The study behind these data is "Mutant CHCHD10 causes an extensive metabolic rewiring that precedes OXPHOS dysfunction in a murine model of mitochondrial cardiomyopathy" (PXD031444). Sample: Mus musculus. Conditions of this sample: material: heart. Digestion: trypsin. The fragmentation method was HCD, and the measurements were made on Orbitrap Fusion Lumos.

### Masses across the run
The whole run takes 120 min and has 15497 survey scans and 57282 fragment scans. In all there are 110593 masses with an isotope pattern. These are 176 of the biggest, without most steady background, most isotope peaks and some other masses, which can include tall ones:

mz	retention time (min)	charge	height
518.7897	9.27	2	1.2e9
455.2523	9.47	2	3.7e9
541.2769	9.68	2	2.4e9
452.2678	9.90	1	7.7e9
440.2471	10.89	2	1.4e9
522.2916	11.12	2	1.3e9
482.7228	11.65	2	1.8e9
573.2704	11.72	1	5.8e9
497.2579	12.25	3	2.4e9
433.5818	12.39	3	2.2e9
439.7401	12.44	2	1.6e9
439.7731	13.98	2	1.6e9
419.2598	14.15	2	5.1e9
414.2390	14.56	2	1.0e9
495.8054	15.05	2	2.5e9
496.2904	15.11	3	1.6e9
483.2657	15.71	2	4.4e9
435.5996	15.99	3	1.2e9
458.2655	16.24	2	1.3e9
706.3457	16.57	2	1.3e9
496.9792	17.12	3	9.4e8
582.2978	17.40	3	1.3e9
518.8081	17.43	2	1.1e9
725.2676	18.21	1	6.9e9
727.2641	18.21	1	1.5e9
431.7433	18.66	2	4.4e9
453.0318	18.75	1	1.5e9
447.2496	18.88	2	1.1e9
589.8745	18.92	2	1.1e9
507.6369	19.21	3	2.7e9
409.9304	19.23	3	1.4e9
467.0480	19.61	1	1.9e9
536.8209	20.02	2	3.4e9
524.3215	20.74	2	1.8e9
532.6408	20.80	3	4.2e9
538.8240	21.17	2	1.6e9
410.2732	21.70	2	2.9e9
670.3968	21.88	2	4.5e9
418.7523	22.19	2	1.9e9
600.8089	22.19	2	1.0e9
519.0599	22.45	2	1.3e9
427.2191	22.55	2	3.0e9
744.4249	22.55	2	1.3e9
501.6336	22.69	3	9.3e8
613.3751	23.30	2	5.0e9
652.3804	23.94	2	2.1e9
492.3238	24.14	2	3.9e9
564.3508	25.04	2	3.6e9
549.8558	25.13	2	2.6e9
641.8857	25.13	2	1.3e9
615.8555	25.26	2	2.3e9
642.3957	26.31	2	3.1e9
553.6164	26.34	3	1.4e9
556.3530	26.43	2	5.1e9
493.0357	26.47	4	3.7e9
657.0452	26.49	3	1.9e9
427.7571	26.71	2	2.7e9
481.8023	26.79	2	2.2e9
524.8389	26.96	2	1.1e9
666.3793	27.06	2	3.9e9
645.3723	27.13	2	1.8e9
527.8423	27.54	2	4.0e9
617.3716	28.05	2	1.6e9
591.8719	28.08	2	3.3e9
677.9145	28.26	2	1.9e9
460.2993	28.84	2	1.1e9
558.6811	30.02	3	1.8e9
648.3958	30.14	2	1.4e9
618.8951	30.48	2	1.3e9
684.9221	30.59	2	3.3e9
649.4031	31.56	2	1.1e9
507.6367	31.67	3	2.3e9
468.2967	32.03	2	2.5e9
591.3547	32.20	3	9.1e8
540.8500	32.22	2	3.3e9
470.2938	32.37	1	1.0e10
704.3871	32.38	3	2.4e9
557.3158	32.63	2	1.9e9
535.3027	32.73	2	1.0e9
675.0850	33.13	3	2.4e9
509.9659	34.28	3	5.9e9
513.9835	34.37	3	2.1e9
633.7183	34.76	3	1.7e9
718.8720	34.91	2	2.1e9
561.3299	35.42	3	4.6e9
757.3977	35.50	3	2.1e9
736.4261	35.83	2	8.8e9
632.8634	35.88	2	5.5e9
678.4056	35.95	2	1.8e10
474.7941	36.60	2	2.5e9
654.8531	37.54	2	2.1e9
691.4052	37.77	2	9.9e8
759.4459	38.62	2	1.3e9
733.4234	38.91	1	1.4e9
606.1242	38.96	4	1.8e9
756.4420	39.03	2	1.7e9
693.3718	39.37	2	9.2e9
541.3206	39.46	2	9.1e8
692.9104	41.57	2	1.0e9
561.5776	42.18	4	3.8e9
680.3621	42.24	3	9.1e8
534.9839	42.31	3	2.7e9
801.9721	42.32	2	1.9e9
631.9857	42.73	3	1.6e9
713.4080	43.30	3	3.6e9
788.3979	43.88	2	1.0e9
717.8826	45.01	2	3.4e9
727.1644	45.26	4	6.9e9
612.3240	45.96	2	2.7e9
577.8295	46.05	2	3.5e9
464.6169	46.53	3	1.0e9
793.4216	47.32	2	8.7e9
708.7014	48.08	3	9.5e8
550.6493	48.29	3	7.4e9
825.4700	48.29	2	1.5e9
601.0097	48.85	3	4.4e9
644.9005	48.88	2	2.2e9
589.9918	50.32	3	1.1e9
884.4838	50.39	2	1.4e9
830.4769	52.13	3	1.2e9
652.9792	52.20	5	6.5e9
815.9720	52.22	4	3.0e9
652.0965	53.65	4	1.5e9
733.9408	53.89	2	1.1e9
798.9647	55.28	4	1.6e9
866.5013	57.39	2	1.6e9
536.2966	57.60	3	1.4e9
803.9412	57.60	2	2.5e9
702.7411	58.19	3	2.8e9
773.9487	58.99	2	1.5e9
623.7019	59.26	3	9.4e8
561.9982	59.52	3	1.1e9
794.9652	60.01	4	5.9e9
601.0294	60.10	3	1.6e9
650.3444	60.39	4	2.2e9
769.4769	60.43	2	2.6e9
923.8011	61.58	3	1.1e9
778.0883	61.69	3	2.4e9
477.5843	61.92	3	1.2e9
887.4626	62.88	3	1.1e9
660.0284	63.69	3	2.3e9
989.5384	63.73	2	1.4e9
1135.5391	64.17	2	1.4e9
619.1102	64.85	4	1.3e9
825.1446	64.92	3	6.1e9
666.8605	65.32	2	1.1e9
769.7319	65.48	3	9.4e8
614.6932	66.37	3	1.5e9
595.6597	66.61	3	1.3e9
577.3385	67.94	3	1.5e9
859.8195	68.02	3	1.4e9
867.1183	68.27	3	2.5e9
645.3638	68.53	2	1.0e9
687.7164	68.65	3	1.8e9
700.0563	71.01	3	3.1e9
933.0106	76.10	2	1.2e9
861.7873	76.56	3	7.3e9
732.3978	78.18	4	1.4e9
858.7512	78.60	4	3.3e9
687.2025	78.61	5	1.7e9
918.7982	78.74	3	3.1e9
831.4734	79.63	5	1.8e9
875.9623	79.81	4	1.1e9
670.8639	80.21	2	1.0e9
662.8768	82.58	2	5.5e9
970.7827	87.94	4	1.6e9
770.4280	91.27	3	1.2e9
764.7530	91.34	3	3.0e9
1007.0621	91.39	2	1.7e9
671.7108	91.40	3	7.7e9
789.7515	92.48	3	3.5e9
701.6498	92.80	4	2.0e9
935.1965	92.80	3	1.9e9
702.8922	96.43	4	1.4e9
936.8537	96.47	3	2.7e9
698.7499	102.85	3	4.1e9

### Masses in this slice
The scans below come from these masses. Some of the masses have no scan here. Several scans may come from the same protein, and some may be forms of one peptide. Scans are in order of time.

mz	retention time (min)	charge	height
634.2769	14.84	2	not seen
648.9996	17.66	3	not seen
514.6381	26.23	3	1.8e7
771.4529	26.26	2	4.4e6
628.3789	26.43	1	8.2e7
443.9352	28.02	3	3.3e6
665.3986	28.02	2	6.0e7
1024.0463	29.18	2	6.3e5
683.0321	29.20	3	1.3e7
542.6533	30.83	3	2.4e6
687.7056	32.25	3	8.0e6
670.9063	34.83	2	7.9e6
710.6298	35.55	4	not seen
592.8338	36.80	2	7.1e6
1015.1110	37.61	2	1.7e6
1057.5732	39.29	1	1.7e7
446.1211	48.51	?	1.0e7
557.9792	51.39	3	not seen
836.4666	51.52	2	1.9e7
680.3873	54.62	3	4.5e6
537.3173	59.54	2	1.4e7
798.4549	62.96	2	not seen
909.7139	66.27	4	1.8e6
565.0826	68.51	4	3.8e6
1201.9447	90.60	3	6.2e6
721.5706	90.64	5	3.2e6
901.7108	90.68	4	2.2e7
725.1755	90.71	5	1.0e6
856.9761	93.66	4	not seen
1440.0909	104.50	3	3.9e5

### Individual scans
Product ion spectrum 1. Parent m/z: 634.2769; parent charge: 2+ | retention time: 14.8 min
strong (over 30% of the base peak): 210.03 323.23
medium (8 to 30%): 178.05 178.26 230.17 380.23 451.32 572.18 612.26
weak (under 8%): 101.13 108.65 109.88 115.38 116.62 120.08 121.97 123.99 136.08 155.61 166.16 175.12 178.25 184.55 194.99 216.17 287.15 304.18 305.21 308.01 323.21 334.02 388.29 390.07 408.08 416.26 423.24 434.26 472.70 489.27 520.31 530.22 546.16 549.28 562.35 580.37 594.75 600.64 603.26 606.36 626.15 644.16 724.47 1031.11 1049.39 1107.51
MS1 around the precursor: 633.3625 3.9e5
Candidate sequences: none found

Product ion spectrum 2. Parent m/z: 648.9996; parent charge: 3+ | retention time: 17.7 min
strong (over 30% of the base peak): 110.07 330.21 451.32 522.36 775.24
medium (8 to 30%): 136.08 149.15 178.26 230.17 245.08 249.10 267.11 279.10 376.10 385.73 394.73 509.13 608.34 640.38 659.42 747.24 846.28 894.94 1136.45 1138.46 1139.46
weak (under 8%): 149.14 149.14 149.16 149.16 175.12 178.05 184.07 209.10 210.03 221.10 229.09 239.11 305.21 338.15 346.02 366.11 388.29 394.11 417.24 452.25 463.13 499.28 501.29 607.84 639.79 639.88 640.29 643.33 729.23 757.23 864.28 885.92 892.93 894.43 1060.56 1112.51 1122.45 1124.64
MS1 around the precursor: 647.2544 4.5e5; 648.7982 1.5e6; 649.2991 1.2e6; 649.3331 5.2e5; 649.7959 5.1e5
Candidate sequences: none found

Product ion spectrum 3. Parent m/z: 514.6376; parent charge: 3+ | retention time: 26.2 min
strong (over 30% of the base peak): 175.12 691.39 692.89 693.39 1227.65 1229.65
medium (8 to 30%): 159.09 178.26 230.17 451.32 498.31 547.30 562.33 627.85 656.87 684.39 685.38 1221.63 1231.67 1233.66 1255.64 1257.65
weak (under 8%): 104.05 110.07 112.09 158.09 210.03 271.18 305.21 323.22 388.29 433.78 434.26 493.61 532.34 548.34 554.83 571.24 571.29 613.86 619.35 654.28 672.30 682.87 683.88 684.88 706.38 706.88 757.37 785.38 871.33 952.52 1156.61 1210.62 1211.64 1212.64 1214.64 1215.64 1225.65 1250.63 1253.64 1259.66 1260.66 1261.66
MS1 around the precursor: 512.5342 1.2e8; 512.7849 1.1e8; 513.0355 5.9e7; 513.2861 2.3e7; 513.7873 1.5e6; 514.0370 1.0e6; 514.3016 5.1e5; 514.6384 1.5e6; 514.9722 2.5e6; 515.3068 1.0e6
Candidate sequences:
- [+304.2071]-EK[+304.2071]EQMLR, probability 0.99
Peaks accounted for: imm M = 104.05; imm R-NH3 = 112.09; y(1)-NH3+ = 158.09; y(1)+ = 175.12; y(2)-NH3+ = 271.18; cleaved tag = 305.21; b(2)++ = 433.78; b(1)+ = 434.26; b(3)++ = 498.31; y(4)+ = 547.30; y(6)++ = 554.83; b(4)++ = 562.33; b(5)++ = 627.85

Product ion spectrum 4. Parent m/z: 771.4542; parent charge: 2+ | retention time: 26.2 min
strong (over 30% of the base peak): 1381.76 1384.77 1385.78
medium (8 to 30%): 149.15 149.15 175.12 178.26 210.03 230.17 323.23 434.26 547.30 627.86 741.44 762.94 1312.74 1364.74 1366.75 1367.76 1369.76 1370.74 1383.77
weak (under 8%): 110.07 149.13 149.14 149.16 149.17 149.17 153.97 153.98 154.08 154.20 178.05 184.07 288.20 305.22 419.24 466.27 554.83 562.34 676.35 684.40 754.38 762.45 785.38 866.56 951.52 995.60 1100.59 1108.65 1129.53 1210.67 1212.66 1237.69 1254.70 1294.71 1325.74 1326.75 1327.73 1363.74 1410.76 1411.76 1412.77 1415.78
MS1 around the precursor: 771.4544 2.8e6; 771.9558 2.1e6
The same neutral mass as scan 3, at another charge and at about the same time. The peaks in common include that scan's b(1)+, b(4)++, b(5)++, y(1)+, y(4)+ and y(6)++.
Candidate sequences:
- [+304.2071]-EK[+304.2071]EQMLR, probability 0.99
Peaks accounted for: y(1)+ = 175.12; y(2)+ = 288.20; cleaved tag = 305.22; y(3)+ = 419.24; b(1)+ = 434.26; y(4)+ = 547.30; y(6)++ = 554.83; b(4)++ = 562.34; b(5)++ = 627.86; y(5)+ = 676.35; b(6)++ = 684.40; p-H2O++ = 762.45; p-NH3++ = 762.94; b(2)+ = 866.56; b(3)+ = 995.60; y(6)+ = 1108.65; b(5)-NH3+ = 1237.69; b(5)+ = 1254.70

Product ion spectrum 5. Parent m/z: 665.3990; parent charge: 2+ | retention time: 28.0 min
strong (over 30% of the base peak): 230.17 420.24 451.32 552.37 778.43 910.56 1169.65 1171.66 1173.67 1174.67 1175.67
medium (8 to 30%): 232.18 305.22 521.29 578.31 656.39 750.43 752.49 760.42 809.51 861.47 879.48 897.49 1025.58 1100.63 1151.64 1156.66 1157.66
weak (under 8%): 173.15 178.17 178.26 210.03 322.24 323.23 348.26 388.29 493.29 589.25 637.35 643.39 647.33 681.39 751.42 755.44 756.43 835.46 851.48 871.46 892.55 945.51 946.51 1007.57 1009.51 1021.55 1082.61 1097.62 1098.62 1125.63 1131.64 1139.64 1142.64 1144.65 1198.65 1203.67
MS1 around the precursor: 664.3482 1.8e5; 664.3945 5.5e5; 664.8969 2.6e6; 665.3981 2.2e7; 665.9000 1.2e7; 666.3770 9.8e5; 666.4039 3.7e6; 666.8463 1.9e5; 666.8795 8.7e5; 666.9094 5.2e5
Candidate sequences:
- [+304.2071]-DTGSLTK[+304.2071], probability 0.99
Peaks accounted for: cleaved tag = 305.22; b(1)+ = 420.24; y(1)+ = 451.32; a(2)+ = 493.29; b(2)+ = 521.29; y(2)+ = 552.37; b(3)+ = 578.31; b(4)-H2O+ = 647.33; p-H2O++ = 656.39; a(5)+ = 750.43; y(4)+ = 752.49; b(5)-H2O+ = 760.42; b(5)+ = 778.43; y(5)+ = 809.51; a(6)+ = 851.48; b(6)-H2O+ = 861.47; b(6)+ = 879.48; y(6)-H2O+ = 892.55; y(6)+ = 910.56

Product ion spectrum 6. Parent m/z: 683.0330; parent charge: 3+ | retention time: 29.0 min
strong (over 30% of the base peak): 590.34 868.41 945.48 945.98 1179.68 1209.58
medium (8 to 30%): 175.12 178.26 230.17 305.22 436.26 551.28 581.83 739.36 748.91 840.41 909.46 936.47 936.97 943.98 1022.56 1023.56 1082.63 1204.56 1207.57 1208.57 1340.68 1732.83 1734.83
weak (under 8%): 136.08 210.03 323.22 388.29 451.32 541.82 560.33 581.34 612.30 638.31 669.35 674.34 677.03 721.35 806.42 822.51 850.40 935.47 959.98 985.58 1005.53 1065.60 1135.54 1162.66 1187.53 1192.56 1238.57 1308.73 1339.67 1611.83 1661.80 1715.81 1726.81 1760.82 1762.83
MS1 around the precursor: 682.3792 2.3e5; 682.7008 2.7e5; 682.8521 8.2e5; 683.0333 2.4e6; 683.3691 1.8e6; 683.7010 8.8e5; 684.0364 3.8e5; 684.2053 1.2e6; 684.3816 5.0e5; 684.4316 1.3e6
Candidate sequences:
- [+304.2071]-MDSTEPPYSQK[+304.2071]R, probability 0.99
Peaks accounted for: imm Y = 136.08; y(1)+ = 175.12; cleaved tag = 305.22; b(1)+ = 436.26; y(6)++ = 541.82; b(2)+ = 551.28; y(7)-H2O++ = 581.34; y(7)-NH3++ = 581.83; y(7)++ = 590.34; b(3)+ = 638.31; p-H2O+++ = 677.03; b(4)-H2O+ = 721.35; b(4)+ = 739.36; y(10)++ = 748.91; y(11)++ = 806.42; y(4)+ = 822.51; a(5)+ = 840.41; b(5)-H2O+ = 850.40; b(5)+ = 868.41; y(5)+ = 985.58; y(6)-NH3+ = 1065.60; y(6)+ = 1082.63; y(7)-NH3+ = 1162.66; y(7)+ = 1179.68; b(8)-H2O+ = 1207.57; b(8)-H2O+ M+1 = 1208.57; y(8)+ = 1308.73; y(11)+ = 1611.83

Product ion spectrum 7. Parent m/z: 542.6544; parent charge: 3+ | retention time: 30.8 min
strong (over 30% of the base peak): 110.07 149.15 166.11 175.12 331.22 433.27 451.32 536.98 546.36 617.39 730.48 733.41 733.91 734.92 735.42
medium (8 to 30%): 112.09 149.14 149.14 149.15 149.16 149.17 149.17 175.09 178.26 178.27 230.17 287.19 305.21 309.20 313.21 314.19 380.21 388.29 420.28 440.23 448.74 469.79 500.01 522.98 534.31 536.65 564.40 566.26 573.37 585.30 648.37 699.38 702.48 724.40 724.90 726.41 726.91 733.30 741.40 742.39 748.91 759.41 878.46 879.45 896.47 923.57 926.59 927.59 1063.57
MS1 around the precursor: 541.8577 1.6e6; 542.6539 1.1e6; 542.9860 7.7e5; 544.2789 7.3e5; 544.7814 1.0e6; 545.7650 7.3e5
Candidate sequences:
- [+304.2071]-QIALHAELDRR, probability 0.99
Peaks accounted for: imm H = 110.07; imm R-NH3 = 112.09; y(2)++ = 166.11; y(1)+ = 175.12; cleaved tag = 305.21; y(2)-H2O+ = 313.21; y(2)-NH3+ = 314.19; y(2)+ = 331.22; y(6)++ = 380.21; b(1)+ = 433.27; y(7)-NH3++ = 440.23; y(7)++ = 448.74; b(6)++ = 469.79; b(7)++ = 534.31; p-H2O+++ = 536.65; p-NH3+++ = 536.98; b(2)+ = 546.36; b(3)+ = 617.39; b(9)++ = 648.37; a(4)+ = 702.48; b(10)++ = 726.41; b(10)++ M+1 = 726.91; b(4)+ = 730.48; y(6)-H2O+ = 741.40; y(6)-NH3+ = 742.39; y(6)+ = 759.41; y(7)-H2O+ = 878.46; y(7)-NH3+ = 879.45; y(7)+ = 896.47; y(9)-NH3+ = 1063.57

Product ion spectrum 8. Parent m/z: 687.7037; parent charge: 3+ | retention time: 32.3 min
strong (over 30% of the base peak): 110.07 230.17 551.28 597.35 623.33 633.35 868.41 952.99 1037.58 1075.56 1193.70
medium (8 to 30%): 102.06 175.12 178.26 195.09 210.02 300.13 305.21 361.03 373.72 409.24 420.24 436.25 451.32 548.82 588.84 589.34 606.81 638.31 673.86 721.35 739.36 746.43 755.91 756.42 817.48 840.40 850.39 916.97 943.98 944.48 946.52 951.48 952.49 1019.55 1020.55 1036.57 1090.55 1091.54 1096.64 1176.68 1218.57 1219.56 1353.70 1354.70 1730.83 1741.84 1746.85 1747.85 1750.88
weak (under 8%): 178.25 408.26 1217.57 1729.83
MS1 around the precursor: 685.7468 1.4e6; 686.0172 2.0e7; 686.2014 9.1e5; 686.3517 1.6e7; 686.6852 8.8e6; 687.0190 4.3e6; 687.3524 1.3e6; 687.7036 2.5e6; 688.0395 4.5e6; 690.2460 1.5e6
Candidate sequences: unassigned

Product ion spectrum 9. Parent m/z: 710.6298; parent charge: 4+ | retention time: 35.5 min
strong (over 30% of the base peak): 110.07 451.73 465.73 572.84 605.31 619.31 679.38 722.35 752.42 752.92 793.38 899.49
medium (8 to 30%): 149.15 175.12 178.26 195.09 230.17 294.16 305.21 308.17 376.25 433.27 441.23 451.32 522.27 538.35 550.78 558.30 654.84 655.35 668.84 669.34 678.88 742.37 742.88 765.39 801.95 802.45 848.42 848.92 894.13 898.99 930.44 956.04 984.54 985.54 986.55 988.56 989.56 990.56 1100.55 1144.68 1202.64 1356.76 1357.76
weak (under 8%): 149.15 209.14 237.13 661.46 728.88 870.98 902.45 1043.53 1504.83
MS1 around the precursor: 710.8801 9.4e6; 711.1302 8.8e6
Candidate sequences:
- [+304.2071]-QC[+57.0215]EAHLGHVFPDGPK[+304.2071]PTGQR, probability 0.99
Peaks accounted for: imm H = 110.07; y(1)+ = 175.12; int GH = 195.09; int HV-CO = 209.14; int HV = 237.13; int GHV = 294.16; cleaved tag = 305.21; int HLG = 308.17; b(1)+ = 433.27; int GHVF = 441.23; b(5)++ = 465.73; b(6)++ = 522.27; b(7)++ = 550.78; y(5)+ = 558.30; y(8)++ = 572.84; b(8)++ = 619.31; b(9)++ = 668.84; b(9)++ M+1 = 669.34; y(10)++ = 678.88; y(10)++ M+1 = 679.38; b(3)+ = 722.35; b(10)++ = 742.37; b(10)++ M+1 = 742.88; y(11)++ = 752.42; y(11)++ M+1 = 752.92; a(4)+ = 765.39; b(4)+ = 793.38; y(12)++ = 801.95; y(12)++ M+1 = 802.45; b(12)++ = 848.42; y(14)++ = 898.99; a(5)+ = 902.45; b(5)+ = 930.44; b(6)+ = 1043.53; b(7)+ = 1100.55; y(8)+ = 1144.68; y(10)+ = 1356.76; y(10)+ M+1 = 1357.76

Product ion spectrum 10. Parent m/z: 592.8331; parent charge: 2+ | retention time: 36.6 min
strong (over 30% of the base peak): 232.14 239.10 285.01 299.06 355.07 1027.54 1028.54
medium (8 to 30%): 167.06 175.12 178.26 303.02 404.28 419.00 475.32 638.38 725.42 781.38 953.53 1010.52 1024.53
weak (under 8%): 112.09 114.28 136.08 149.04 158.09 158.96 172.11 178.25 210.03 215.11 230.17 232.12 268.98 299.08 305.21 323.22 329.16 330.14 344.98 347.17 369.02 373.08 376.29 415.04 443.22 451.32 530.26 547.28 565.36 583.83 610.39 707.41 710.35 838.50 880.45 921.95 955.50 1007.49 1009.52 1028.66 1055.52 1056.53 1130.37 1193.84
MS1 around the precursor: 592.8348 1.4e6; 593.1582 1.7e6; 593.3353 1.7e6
Candidate sequences:
- [+304.2071]-VAYSLDGR, probability 0.99
Peaks accounted for: imm R-NH3 = 112.09; imm Y = 136.08; y(1)-NH3+ = 158.09; y(1)+ = 175.12; y(2)-NH3+ = 215.11; y(2)+ = 232.14; cleaved tag = 305.21; y(3)-H2O+ = 329.16; y(3)-NH3+ = 330.14; y(3)+ = 347.17; a(1)+ = 376.29; b(1)+ = 404.28; y(4)-NH3+ = 443.22; b(2)+ = 475.32; y(5)-NH3+ = 530.26; y(5)+ = 547.28; p-H2O++ = 583.83; a(3)+ = 610.39; b(3)+ = 638.38; b(4)-H2O+ = 707.41; y(6)+ = 710.35; b(4)+ = 725.42; y(7)+ = 781.38; b(5)+ = 838.50; b(6)+ = 953.53

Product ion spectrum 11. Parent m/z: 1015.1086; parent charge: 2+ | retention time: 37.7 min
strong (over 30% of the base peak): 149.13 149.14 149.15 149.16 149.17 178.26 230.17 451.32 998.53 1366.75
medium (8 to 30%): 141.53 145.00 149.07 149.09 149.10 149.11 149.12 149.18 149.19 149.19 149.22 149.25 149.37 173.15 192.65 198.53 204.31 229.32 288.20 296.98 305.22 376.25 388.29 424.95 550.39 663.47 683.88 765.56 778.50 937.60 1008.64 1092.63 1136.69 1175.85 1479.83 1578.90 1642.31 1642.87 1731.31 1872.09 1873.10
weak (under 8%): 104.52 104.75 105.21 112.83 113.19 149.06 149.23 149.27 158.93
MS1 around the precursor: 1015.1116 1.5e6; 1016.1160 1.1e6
Candidate sequences:
- [+304.2071]-AK[+304.2071]EAQDDLVK[+304.2071], probability 0.99
Peaks accounted for: cleaved tag = 305.22; b(1)+ = 376.25; y(1)+ = 451.32; y(2)+ = 550.39; y(3)+ = 663.47; b(7)++ = 683.88; y(4)+ = 778.50; b(3)+ = 937.60; b(4)+ = 1008.64; y(7)+ = 1092.63; b(5)+ = 1136.69; b(7)+ = 1366.75; b(8)+ = 1479.83; b(9)+ = 1578.90

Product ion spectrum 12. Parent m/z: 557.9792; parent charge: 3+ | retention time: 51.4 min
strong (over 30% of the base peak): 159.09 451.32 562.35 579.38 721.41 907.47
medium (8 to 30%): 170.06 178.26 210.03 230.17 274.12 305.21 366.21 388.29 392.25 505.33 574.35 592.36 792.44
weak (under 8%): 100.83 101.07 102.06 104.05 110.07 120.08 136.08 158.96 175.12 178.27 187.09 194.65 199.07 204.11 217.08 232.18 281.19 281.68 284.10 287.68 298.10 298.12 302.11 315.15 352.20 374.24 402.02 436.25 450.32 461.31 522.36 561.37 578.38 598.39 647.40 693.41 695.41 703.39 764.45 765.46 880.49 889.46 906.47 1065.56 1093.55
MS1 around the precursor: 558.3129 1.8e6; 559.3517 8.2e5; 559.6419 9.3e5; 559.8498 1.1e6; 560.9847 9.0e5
Candidate sequences:
- [+304.2071]-SLSEADWQK[+304.2071], probability 0.99
Peaks accounted for: imm Q = 101.07; imm E = 102.06; imm W = 159.09; int SE-H2O = 199.07; int SE = 217.08; int DW-CO = 274.12; y(2)-NH3++ = 281.68; int DW = 302.11; cleaved tag = 305.21; int WQ = 315.15; b(1)+ = 392.25; y(1)+ = 451.32; b(2)+ = 505.33; y(2)-H2O+ = 561.37; y(2)-NH3+ = 562.35; b(3)-H2O+ = 574.35; y(2)+ = 579.38; b(3)+ = 592.36; a(4)+ = 693.41; b(4)-H2O+ = 703.39; b(4)+ = 721.41; a(5)+ = 764.45; y(3)+ = 765.46; b(5)+ = 792.44; y(4)+ = 880.49; b(6)-H2O+ = 889.46; b(6)+ = 907.47; a(7)+ = 1065.56; b(7)+ = 1093.55

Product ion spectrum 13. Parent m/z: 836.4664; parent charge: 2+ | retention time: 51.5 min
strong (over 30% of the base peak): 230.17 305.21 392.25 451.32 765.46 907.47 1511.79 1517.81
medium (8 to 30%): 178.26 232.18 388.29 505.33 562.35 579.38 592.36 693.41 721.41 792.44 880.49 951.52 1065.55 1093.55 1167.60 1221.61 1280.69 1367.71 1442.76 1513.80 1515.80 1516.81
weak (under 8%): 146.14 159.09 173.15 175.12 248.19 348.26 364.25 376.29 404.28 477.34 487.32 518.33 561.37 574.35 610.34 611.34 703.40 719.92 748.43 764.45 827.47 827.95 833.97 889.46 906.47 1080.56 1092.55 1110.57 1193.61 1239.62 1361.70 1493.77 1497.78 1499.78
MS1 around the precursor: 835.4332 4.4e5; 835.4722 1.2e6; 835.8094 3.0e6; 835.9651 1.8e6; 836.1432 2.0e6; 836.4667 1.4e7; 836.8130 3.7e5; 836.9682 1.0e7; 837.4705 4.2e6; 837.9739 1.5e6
The same neutral mass as scan 12, in a different charge state and at about the same time. Shared peaks include scan 12's b(4)+, b(5)+, b(6)+, b(7)+, y(1)+, y(2)+, y(3)+ and y(4)+.
Candidate sequences:
- [+304.2071]-SLSEADWQK[+304.2071], probability 0.99
Peaks accounted for: imm W = 159.09; cleaved tag = 305.21; a(1)+ = 364.25; b(1)+ = 392.25; y(1)+ = 451.32; a(2)+ = 477.34; b(2)-H2O+ = 487.32; b(2)+ = 505.33; y(2)-H2O+ = 561.37; y(2)-NH3+ = 562.35; b(3)-H2O+ = 574.35; y(2)+ = 579.38; b(3)+ = 592.36; a(4)+ = 693.41; b(4)-H2O+ = 703.40; b(4)+ = 721.41; y(3)-NH3+ = 748.43; a(5)+ = 764.45; y(3)+ = 765.46; b(5)+ = 792.44; p-H2O++ = 827.47; p-NH3++ = 827.95; y(4)+ = 880.49; b(6)-H2O+ = 889.46; b(6)+ = 907.47; y(5)+ = 951.52; a(7)+ = 1065.55; y(6)+ = 1080.56; b(7)+ = 1093.55; y(7)+ = 1167.60; a(8)+ = 1193.61; b(8)+ = 1221.61; y(8)+ = 1280.69

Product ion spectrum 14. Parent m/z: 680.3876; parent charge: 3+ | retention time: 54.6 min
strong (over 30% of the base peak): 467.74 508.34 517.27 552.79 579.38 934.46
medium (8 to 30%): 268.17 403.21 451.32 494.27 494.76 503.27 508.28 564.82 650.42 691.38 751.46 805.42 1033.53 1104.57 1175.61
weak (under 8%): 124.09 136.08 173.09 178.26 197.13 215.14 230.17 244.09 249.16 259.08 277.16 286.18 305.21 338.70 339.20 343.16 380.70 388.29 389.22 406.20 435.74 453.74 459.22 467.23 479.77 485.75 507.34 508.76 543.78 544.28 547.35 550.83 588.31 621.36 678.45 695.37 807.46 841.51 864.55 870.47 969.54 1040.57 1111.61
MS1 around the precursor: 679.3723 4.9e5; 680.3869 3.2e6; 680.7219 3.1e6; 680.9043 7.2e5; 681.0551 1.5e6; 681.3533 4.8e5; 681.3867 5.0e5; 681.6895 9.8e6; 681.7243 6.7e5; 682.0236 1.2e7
Candidate sequences:
- [+304.2071]-M[+15.9949]PSNSPVAALAATGK[+304.2071], probability 0.85
Peaks accounted for: int PVA = 268.17; cleaved tag = 305.21; int PVAA = 339.20; y(1)+ = 451.32; y(2)+ = 508.34; y(5)+ = 751.46; y(6)+ = 864.55; b(6)-CH4SO+ = 870.47; b(6)+ = 934.46; b(7)-CH4SO+ = 969.54; b(7)+ = 1033.53; b(8)-CH4SO+ = 1040.57; b(8)+ = 1104.57; b(9)-CH4SO+ = 1111.61; b(9)+ = 1175.61

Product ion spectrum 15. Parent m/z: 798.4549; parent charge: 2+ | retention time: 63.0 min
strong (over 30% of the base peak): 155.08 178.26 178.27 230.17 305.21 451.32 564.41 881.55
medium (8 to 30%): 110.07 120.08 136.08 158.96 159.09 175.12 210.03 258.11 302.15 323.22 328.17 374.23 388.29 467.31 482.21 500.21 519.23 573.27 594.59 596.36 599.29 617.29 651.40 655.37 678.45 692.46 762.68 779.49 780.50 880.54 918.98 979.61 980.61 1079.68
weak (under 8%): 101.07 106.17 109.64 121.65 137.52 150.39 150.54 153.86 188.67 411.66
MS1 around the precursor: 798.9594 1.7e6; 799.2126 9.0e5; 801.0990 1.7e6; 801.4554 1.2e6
Candidate sequences:
- GPFTDVVTTNLK[+304.2071], probability 0.99
Peaks accounted for: imm F = 120.08; b(2)+ = 155.08; b(3)+ = 302.15; cleaved tag = 305.21; y(1)+ = 451.32; b(5)-H2O+ = 500.21; y(2)+ = 564.41; b(6)-H2O+ = 599.29; b(6)+ = 617.29; y(3)+ = 678.45; y(4)+ = 779.49; y(5)+ = 880.54; y(5)+ M+1 = 881.55; y(6)+ = 979.61

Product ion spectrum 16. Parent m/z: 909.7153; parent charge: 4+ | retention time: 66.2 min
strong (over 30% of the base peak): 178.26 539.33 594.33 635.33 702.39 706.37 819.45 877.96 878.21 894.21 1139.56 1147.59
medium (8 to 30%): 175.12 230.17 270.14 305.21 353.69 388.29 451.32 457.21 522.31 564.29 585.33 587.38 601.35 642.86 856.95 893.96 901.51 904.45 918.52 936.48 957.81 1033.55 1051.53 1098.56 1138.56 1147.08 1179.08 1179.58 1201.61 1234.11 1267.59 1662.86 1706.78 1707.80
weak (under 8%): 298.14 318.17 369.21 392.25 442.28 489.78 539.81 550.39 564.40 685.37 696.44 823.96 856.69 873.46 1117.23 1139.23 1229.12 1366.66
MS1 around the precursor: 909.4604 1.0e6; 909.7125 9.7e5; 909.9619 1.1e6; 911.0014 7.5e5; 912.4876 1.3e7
Candidate sequences:
- [+304.2071]-SGDAAIVDM[+15.9949]VPGK[+304.2071]PM[+15.9949]C[+57.0215]VESFSDYPPLGR, probability 0.90
Peaks accounted for: y(1)+ = 175.12; cleaved tag = 305.21; b(1)+ = 392.25; y(4)+ = 442.28; y(5)-NH3+ = 522.31; y(5)+ = 539.33; b(3)+ = 564.29; int PGK[+304.2071] = 587.38; b(4)+ = 635.33; y(6)-NH3+ = 685.37; y(6)+ = 702.39; b(5)+ = 706.37; b(6)+ = 819.45; y(8)+ = 904.45; b(7)+ = 918.52; b(8)+ = 1033.55; y(9)+ = 1051.53; y(10)+ = 1138.56; y(18)-CH4SO++ = 1147.08; y(18)-CH4SO++ M+1 = 1147.59; y(18)++ = 1179.08; y(18)++ M+1 = 1179.58; y(11)+ = 1267.59; y(12)+ = 1366.66; y(15)-CH4SO+ = 1706.78; y(15)-CH4SO+ M+1 = 1707.80

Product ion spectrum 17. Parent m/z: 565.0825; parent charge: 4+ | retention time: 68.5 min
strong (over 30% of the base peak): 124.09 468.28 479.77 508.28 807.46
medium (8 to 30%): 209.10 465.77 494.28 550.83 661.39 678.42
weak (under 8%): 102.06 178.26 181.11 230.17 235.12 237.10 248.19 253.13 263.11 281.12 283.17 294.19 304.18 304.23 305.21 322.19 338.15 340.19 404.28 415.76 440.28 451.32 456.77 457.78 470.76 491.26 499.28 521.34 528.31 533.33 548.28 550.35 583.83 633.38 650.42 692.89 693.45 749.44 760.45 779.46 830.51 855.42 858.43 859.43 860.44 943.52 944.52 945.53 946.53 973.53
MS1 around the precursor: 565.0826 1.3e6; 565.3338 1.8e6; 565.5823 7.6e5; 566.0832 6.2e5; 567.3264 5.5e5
Candidate sequences:
- [+304.2071]-VEQVLSLEPQHELK[+304.2071], probability 0.90
Peaks accounted for: imm E = 102.06; cleaved tag = 305.21; b(1)+ = 404.28; y(4)++ = 415.76; y(1)+ = 451.32; y(6)++ = 528.31; b(2)+ = 533.33; y(7)-H2O++ = 583.83; b(3)+ = 661.39; y(9)++ = 692.89; y(3)+ = 693.45; y(10)++ = 749.44; b(4)+ = 760.45; y(4)+ = 830.51

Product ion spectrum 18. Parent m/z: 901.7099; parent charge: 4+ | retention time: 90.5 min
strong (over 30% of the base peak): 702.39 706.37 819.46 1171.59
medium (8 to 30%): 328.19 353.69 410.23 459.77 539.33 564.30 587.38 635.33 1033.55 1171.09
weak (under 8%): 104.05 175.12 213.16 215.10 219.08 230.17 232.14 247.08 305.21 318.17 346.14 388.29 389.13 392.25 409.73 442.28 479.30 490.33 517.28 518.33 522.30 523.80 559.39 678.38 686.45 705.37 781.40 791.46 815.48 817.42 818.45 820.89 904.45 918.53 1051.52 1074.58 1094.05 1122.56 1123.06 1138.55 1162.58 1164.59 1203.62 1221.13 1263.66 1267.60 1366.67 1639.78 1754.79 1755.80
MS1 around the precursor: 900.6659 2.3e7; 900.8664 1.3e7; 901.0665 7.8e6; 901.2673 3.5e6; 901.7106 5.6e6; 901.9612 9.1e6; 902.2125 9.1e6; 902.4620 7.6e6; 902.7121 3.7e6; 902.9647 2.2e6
Compared with scan 16, the neutral mass is about 32.02 Da lighter. Shared peaks include scan 16's y(4)+, y(5)+, y(6)+, y(8)+, y(9)+, y(10)+, y(11)+ and y(12)+.
Candidate sequences:
- [+304.2071]-SGDAAIVDMVPGK[+304.2071]PMC[+57.0215]VESFSDYPPLGR, probability 0.99
Peaks accounted for: imm M = 104.05; y(1)+ = 175.12; int IV = 213.16; int VD = 215.10; int DM-CO = 219.08; y(2)+ = 232.14; int DM = 247.08; cleaved tag = 305.21; int IVD = 328.19; int VDM = 346.14; int PMC[+57.0215] = 389.13; b(1)+ = 392.25; y(4)+ = 442.28; int GK[+304.2071] = 490.33; y(5)-NH3+ = 522.30; y(5)+ = 539.33; b(3)+ = 564.30; int PGK[+304.2071] = 587.38; b(4)+ = 635.33; a(5)+ = 678.38; int VPGK[+304.2071] = 686.45; y(6)+ = 702.39; b(5)+ = 706.37; a(6)+ = 791.46; int PGK[+304.2071]PM = 815.48; y(7)+ = 817.42; b(6)+ = 819.46; y(8)+ = 904.45; b(7)+ = 918.53; b(8)+ = 1033.55; y(9)+ = 1051.52; y(16)++ = 1094.05; y(17)++ = 1122.56; y(17)++ M+1 = 1123.06; y(10)+ = 1138.55; y(18)-NH3++ = 1162.58; b(9)+ = 1164.59; y(18)++ = 1171.09; y(18)++ M+1 = 1171.59; b(10)+ = 1263.66; y(11)+ = 1267.60; y(12)+ = 1366.67; y(15)+ = 1754.79; y(15)+ M+1 = 1755.80

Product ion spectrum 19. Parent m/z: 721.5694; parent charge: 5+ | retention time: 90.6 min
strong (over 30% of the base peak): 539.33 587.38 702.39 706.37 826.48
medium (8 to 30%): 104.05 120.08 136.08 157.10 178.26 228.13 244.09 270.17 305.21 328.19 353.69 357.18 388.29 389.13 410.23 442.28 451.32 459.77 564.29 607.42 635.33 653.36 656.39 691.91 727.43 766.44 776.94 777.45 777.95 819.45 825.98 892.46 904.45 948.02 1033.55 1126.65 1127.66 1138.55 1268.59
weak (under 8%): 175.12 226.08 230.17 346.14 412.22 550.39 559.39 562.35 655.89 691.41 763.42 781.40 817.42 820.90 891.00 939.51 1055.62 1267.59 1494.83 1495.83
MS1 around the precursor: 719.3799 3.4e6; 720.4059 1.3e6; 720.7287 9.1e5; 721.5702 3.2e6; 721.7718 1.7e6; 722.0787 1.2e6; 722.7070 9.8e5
Same neutral mass as scan 18, at another charge and at about the same time. Recurring here: that scan's y(1)+, y(4)+, y(5)+, y(6)+, y(7)+, y(8)+, y(10)+ and y(11)+.
Candidate sequences:
- [+304.2071]-SGDAAIVDMVPGK[+304.2071]PMC[+57.0215]VESFSDYPPLGR, probability 0.90
Peaks accounted for: imm M = 104.05; imm F = 120.08; imm Y = 136.08; y(1)+ = 175.12; int GDA = 244.09; y(5)++ = 270.17; cleaved tag = 305.21; int IVD = 328.19; int VDM = 346.14; int PMC[+57.0215] = 389.13; y(4)+ = 442.28; y(5)+ = 539.33; b(3)+ = 564.29; int PGK[+304.2071] = 587.38; b(4)+ = 635.33; y(6)+ = 702.39; b(5)+ = 706.37; y(7)+ = 817.42; b(6)+ = 819.45; y(8)+ = 904.45; b(8)+ = 1033.55; y(10)+ = 1138.55; y(11)+ = 1267.59; y(11)+ M+1 = 1268.59

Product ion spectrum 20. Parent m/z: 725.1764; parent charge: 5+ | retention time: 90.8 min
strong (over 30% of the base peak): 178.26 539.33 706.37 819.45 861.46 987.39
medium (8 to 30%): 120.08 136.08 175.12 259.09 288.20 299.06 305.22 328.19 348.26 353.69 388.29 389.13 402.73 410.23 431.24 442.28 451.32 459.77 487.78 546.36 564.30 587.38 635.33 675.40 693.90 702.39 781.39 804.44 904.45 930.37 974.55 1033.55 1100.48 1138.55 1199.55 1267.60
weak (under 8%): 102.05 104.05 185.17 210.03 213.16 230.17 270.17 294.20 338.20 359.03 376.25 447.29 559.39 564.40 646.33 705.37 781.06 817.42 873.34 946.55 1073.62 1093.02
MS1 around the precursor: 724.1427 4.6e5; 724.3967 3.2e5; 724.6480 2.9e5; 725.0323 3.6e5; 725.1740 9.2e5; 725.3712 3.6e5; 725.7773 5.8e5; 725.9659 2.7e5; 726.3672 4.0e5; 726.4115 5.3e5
Candidate sequences:
- [+304.2071]-SGDAAIVDMVP[+15.9949]GK[+304.2071]PMC[+57.0215]VESFSDYPPLGR picked at isotope +2, probability 0.35
- [+304.2071]-SGDAAIVDMVPGK[+304.2071]PM[+15.9949]C[+57.0215]VESFSDYPPLGR picked at isotope +2, probability 0.30
- [+304.2071]-SGDAAIVDM[+15.9949]VPGK[+304.2071]PMC[+57.0215]VESFSDYPPLGR picked at isotope +2, probability 0.20
These differ only in where the modification sits.
Peaks accounted for under the best match: imm E = 102.05; imm M = 104.05; imm F = 120.08; imm Y = 136.08; y(1)+ = 175.12; y(5)++ = 270.17; cleaved tag = 305.22; int IVD = 328.19; int PMC[+57.0215] = 389.13; y(4)+ = 442.28; y(5)+ = 539.33; b(3)+ = 564.30; int GK[+304.2071]P = 587.38; b(4)+ = 635.33; y(6)+ = 702.39; b(5)+ = 706.37; y(7)+ = 817.42; b(6)+ = 819.45; y(8)+ = 904.45; b(8)+ = 1033.55; y(10)+ = 1138.55; y(11)+ = 1267.60

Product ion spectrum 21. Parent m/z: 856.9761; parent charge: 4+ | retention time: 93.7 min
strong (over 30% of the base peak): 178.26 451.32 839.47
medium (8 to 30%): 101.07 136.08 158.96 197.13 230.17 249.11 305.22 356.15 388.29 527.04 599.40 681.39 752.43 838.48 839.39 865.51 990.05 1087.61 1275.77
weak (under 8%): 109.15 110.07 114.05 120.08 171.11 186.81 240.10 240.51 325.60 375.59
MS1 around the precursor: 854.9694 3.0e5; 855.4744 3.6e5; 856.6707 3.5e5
Candidate sequences: unknown

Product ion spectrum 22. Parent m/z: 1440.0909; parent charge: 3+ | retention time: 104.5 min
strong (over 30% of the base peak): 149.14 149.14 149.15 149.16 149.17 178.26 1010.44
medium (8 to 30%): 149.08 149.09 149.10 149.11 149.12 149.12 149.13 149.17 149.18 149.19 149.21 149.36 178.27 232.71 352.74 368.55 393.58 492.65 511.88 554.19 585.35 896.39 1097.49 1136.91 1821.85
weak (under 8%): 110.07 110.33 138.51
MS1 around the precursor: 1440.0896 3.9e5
Candidate sequences: not identified

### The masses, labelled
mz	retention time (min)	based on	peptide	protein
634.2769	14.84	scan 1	unassigned	-
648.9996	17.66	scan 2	unassigned	-
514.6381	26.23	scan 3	[+304.2071]-EK[+304.2071]EQMLR	Ezr
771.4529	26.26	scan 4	[+304.2071]-EK[+304.2071]EQMLR	Ezr
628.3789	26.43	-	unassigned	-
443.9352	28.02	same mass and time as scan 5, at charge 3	[+304.2071]-DTGSLTK[+304.2071]	Msrb2
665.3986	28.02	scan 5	[+304.2071]-DTGSLTK[+304.2071]	Msrb2
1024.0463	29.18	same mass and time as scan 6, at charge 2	[+304.2071]-MDSTEPPYSQK[+304.2071]R	Eef1a1
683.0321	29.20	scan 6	[+304.2071]-MDSTEPPYSQK[+304.2071]R	Eef1a1
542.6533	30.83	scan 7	[+304.2071]-QIALHAELDRR	Appl1
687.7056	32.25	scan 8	unassigned	-
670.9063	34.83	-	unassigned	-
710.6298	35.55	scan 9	[+304.2071]-QC[+57.0215]EAHLGHVFPDGPK[+304.2071]PTGQR	Msrb2
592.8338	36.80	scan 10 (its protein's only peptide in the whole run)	[+304.2071]-VAYSLDGR	Mfge8 (rests on one peptide)
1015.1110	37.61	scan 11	[+304.2071]-AK[+304.2071]EAQDDLVK[+304.2071]	Ezr
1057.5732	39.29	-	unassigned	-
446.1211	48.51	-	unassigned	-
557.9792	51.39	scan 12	[+304.2071]-SLSEADWQK[+304.2071]	Msrb2
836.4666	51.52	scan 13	[+304.2071]-SLSEADWQK[+304.2071]	Msrb2
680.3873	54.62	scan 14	[+304.2071]-M[+15.9949]PSNSPVAALAATGK[+304.2071]	Vapb
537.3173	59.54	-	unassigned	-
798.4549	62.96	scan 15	GPFTDVVTTNLK[+304.2071]	Vapb (or a close relative)
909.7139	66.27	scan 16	[+304.2071]-SGDAAIVDM[+15.9949]VPGK[+304.2071]PM[+15.9949]C[+57.0215]VESFSDYPPLGR	Eef1a1
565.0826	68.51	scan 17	[+304.2071]-VEQVLSLEPQHELK[+304.2071]	Vapb
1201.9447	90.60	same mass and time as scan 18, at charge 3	[+304.2071]-SGDAAIVDMVPGK[+304.2071]PMC[+57.0215]VESFSDYPPLGR	Eef1a1
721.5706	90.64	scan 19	[+304.2071]-SGDAAIVDMVPGK[+304.2071]PMC[+57.0215]VESFSDYPPLGR	Eef1a1
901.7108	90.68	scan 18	[+304.2071]-SGDAAIVDMVPGK[+304.2071]PMC[+57.0215]VESFSDYPPLGR	Eef1a1
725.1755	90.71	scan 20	[+304.2071]-SGDAAIVDMVP[+15.9949]GK[+304.2071]PMC[+57.0215]VESFSDYPPLGR picked at isotope +2 (site uncertain)	Eef1a1
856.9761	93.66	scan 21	unassigned	-
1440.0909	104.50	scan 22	unassigned	-

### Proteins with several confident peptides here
- Scans 3, 4 and 11: 2 peptides of Ezrin (Ezr, P26040). These scans cover residues 336-342 and 449-458 of its 586 residues.
- Scans 5, 9, 12 and 13: 3 peptides of Methionine-R-sulfoxide reductase B2, mitochondrial (Msrb2, Q78J03). These scans cover residues 31-37, 41-49 and 141-160 of its 175 residues.
- Scans 6, 16, 18, 19 and 20: 2 peptides of Elongation factor 1-alpha 1 (Eef1a1, P10126). These scans cover residues 155-166 and 396-423 of its 462 residues.
- Scans 14, 15 and 17: 3 peptides of Vesicle-associated membrane protein-associated protein B (Vapb, Q9QY76). These scans cover residues 4-17, 20-31 and 202-216 of its 243 residues. 1 of the peptides could also come from a close relative.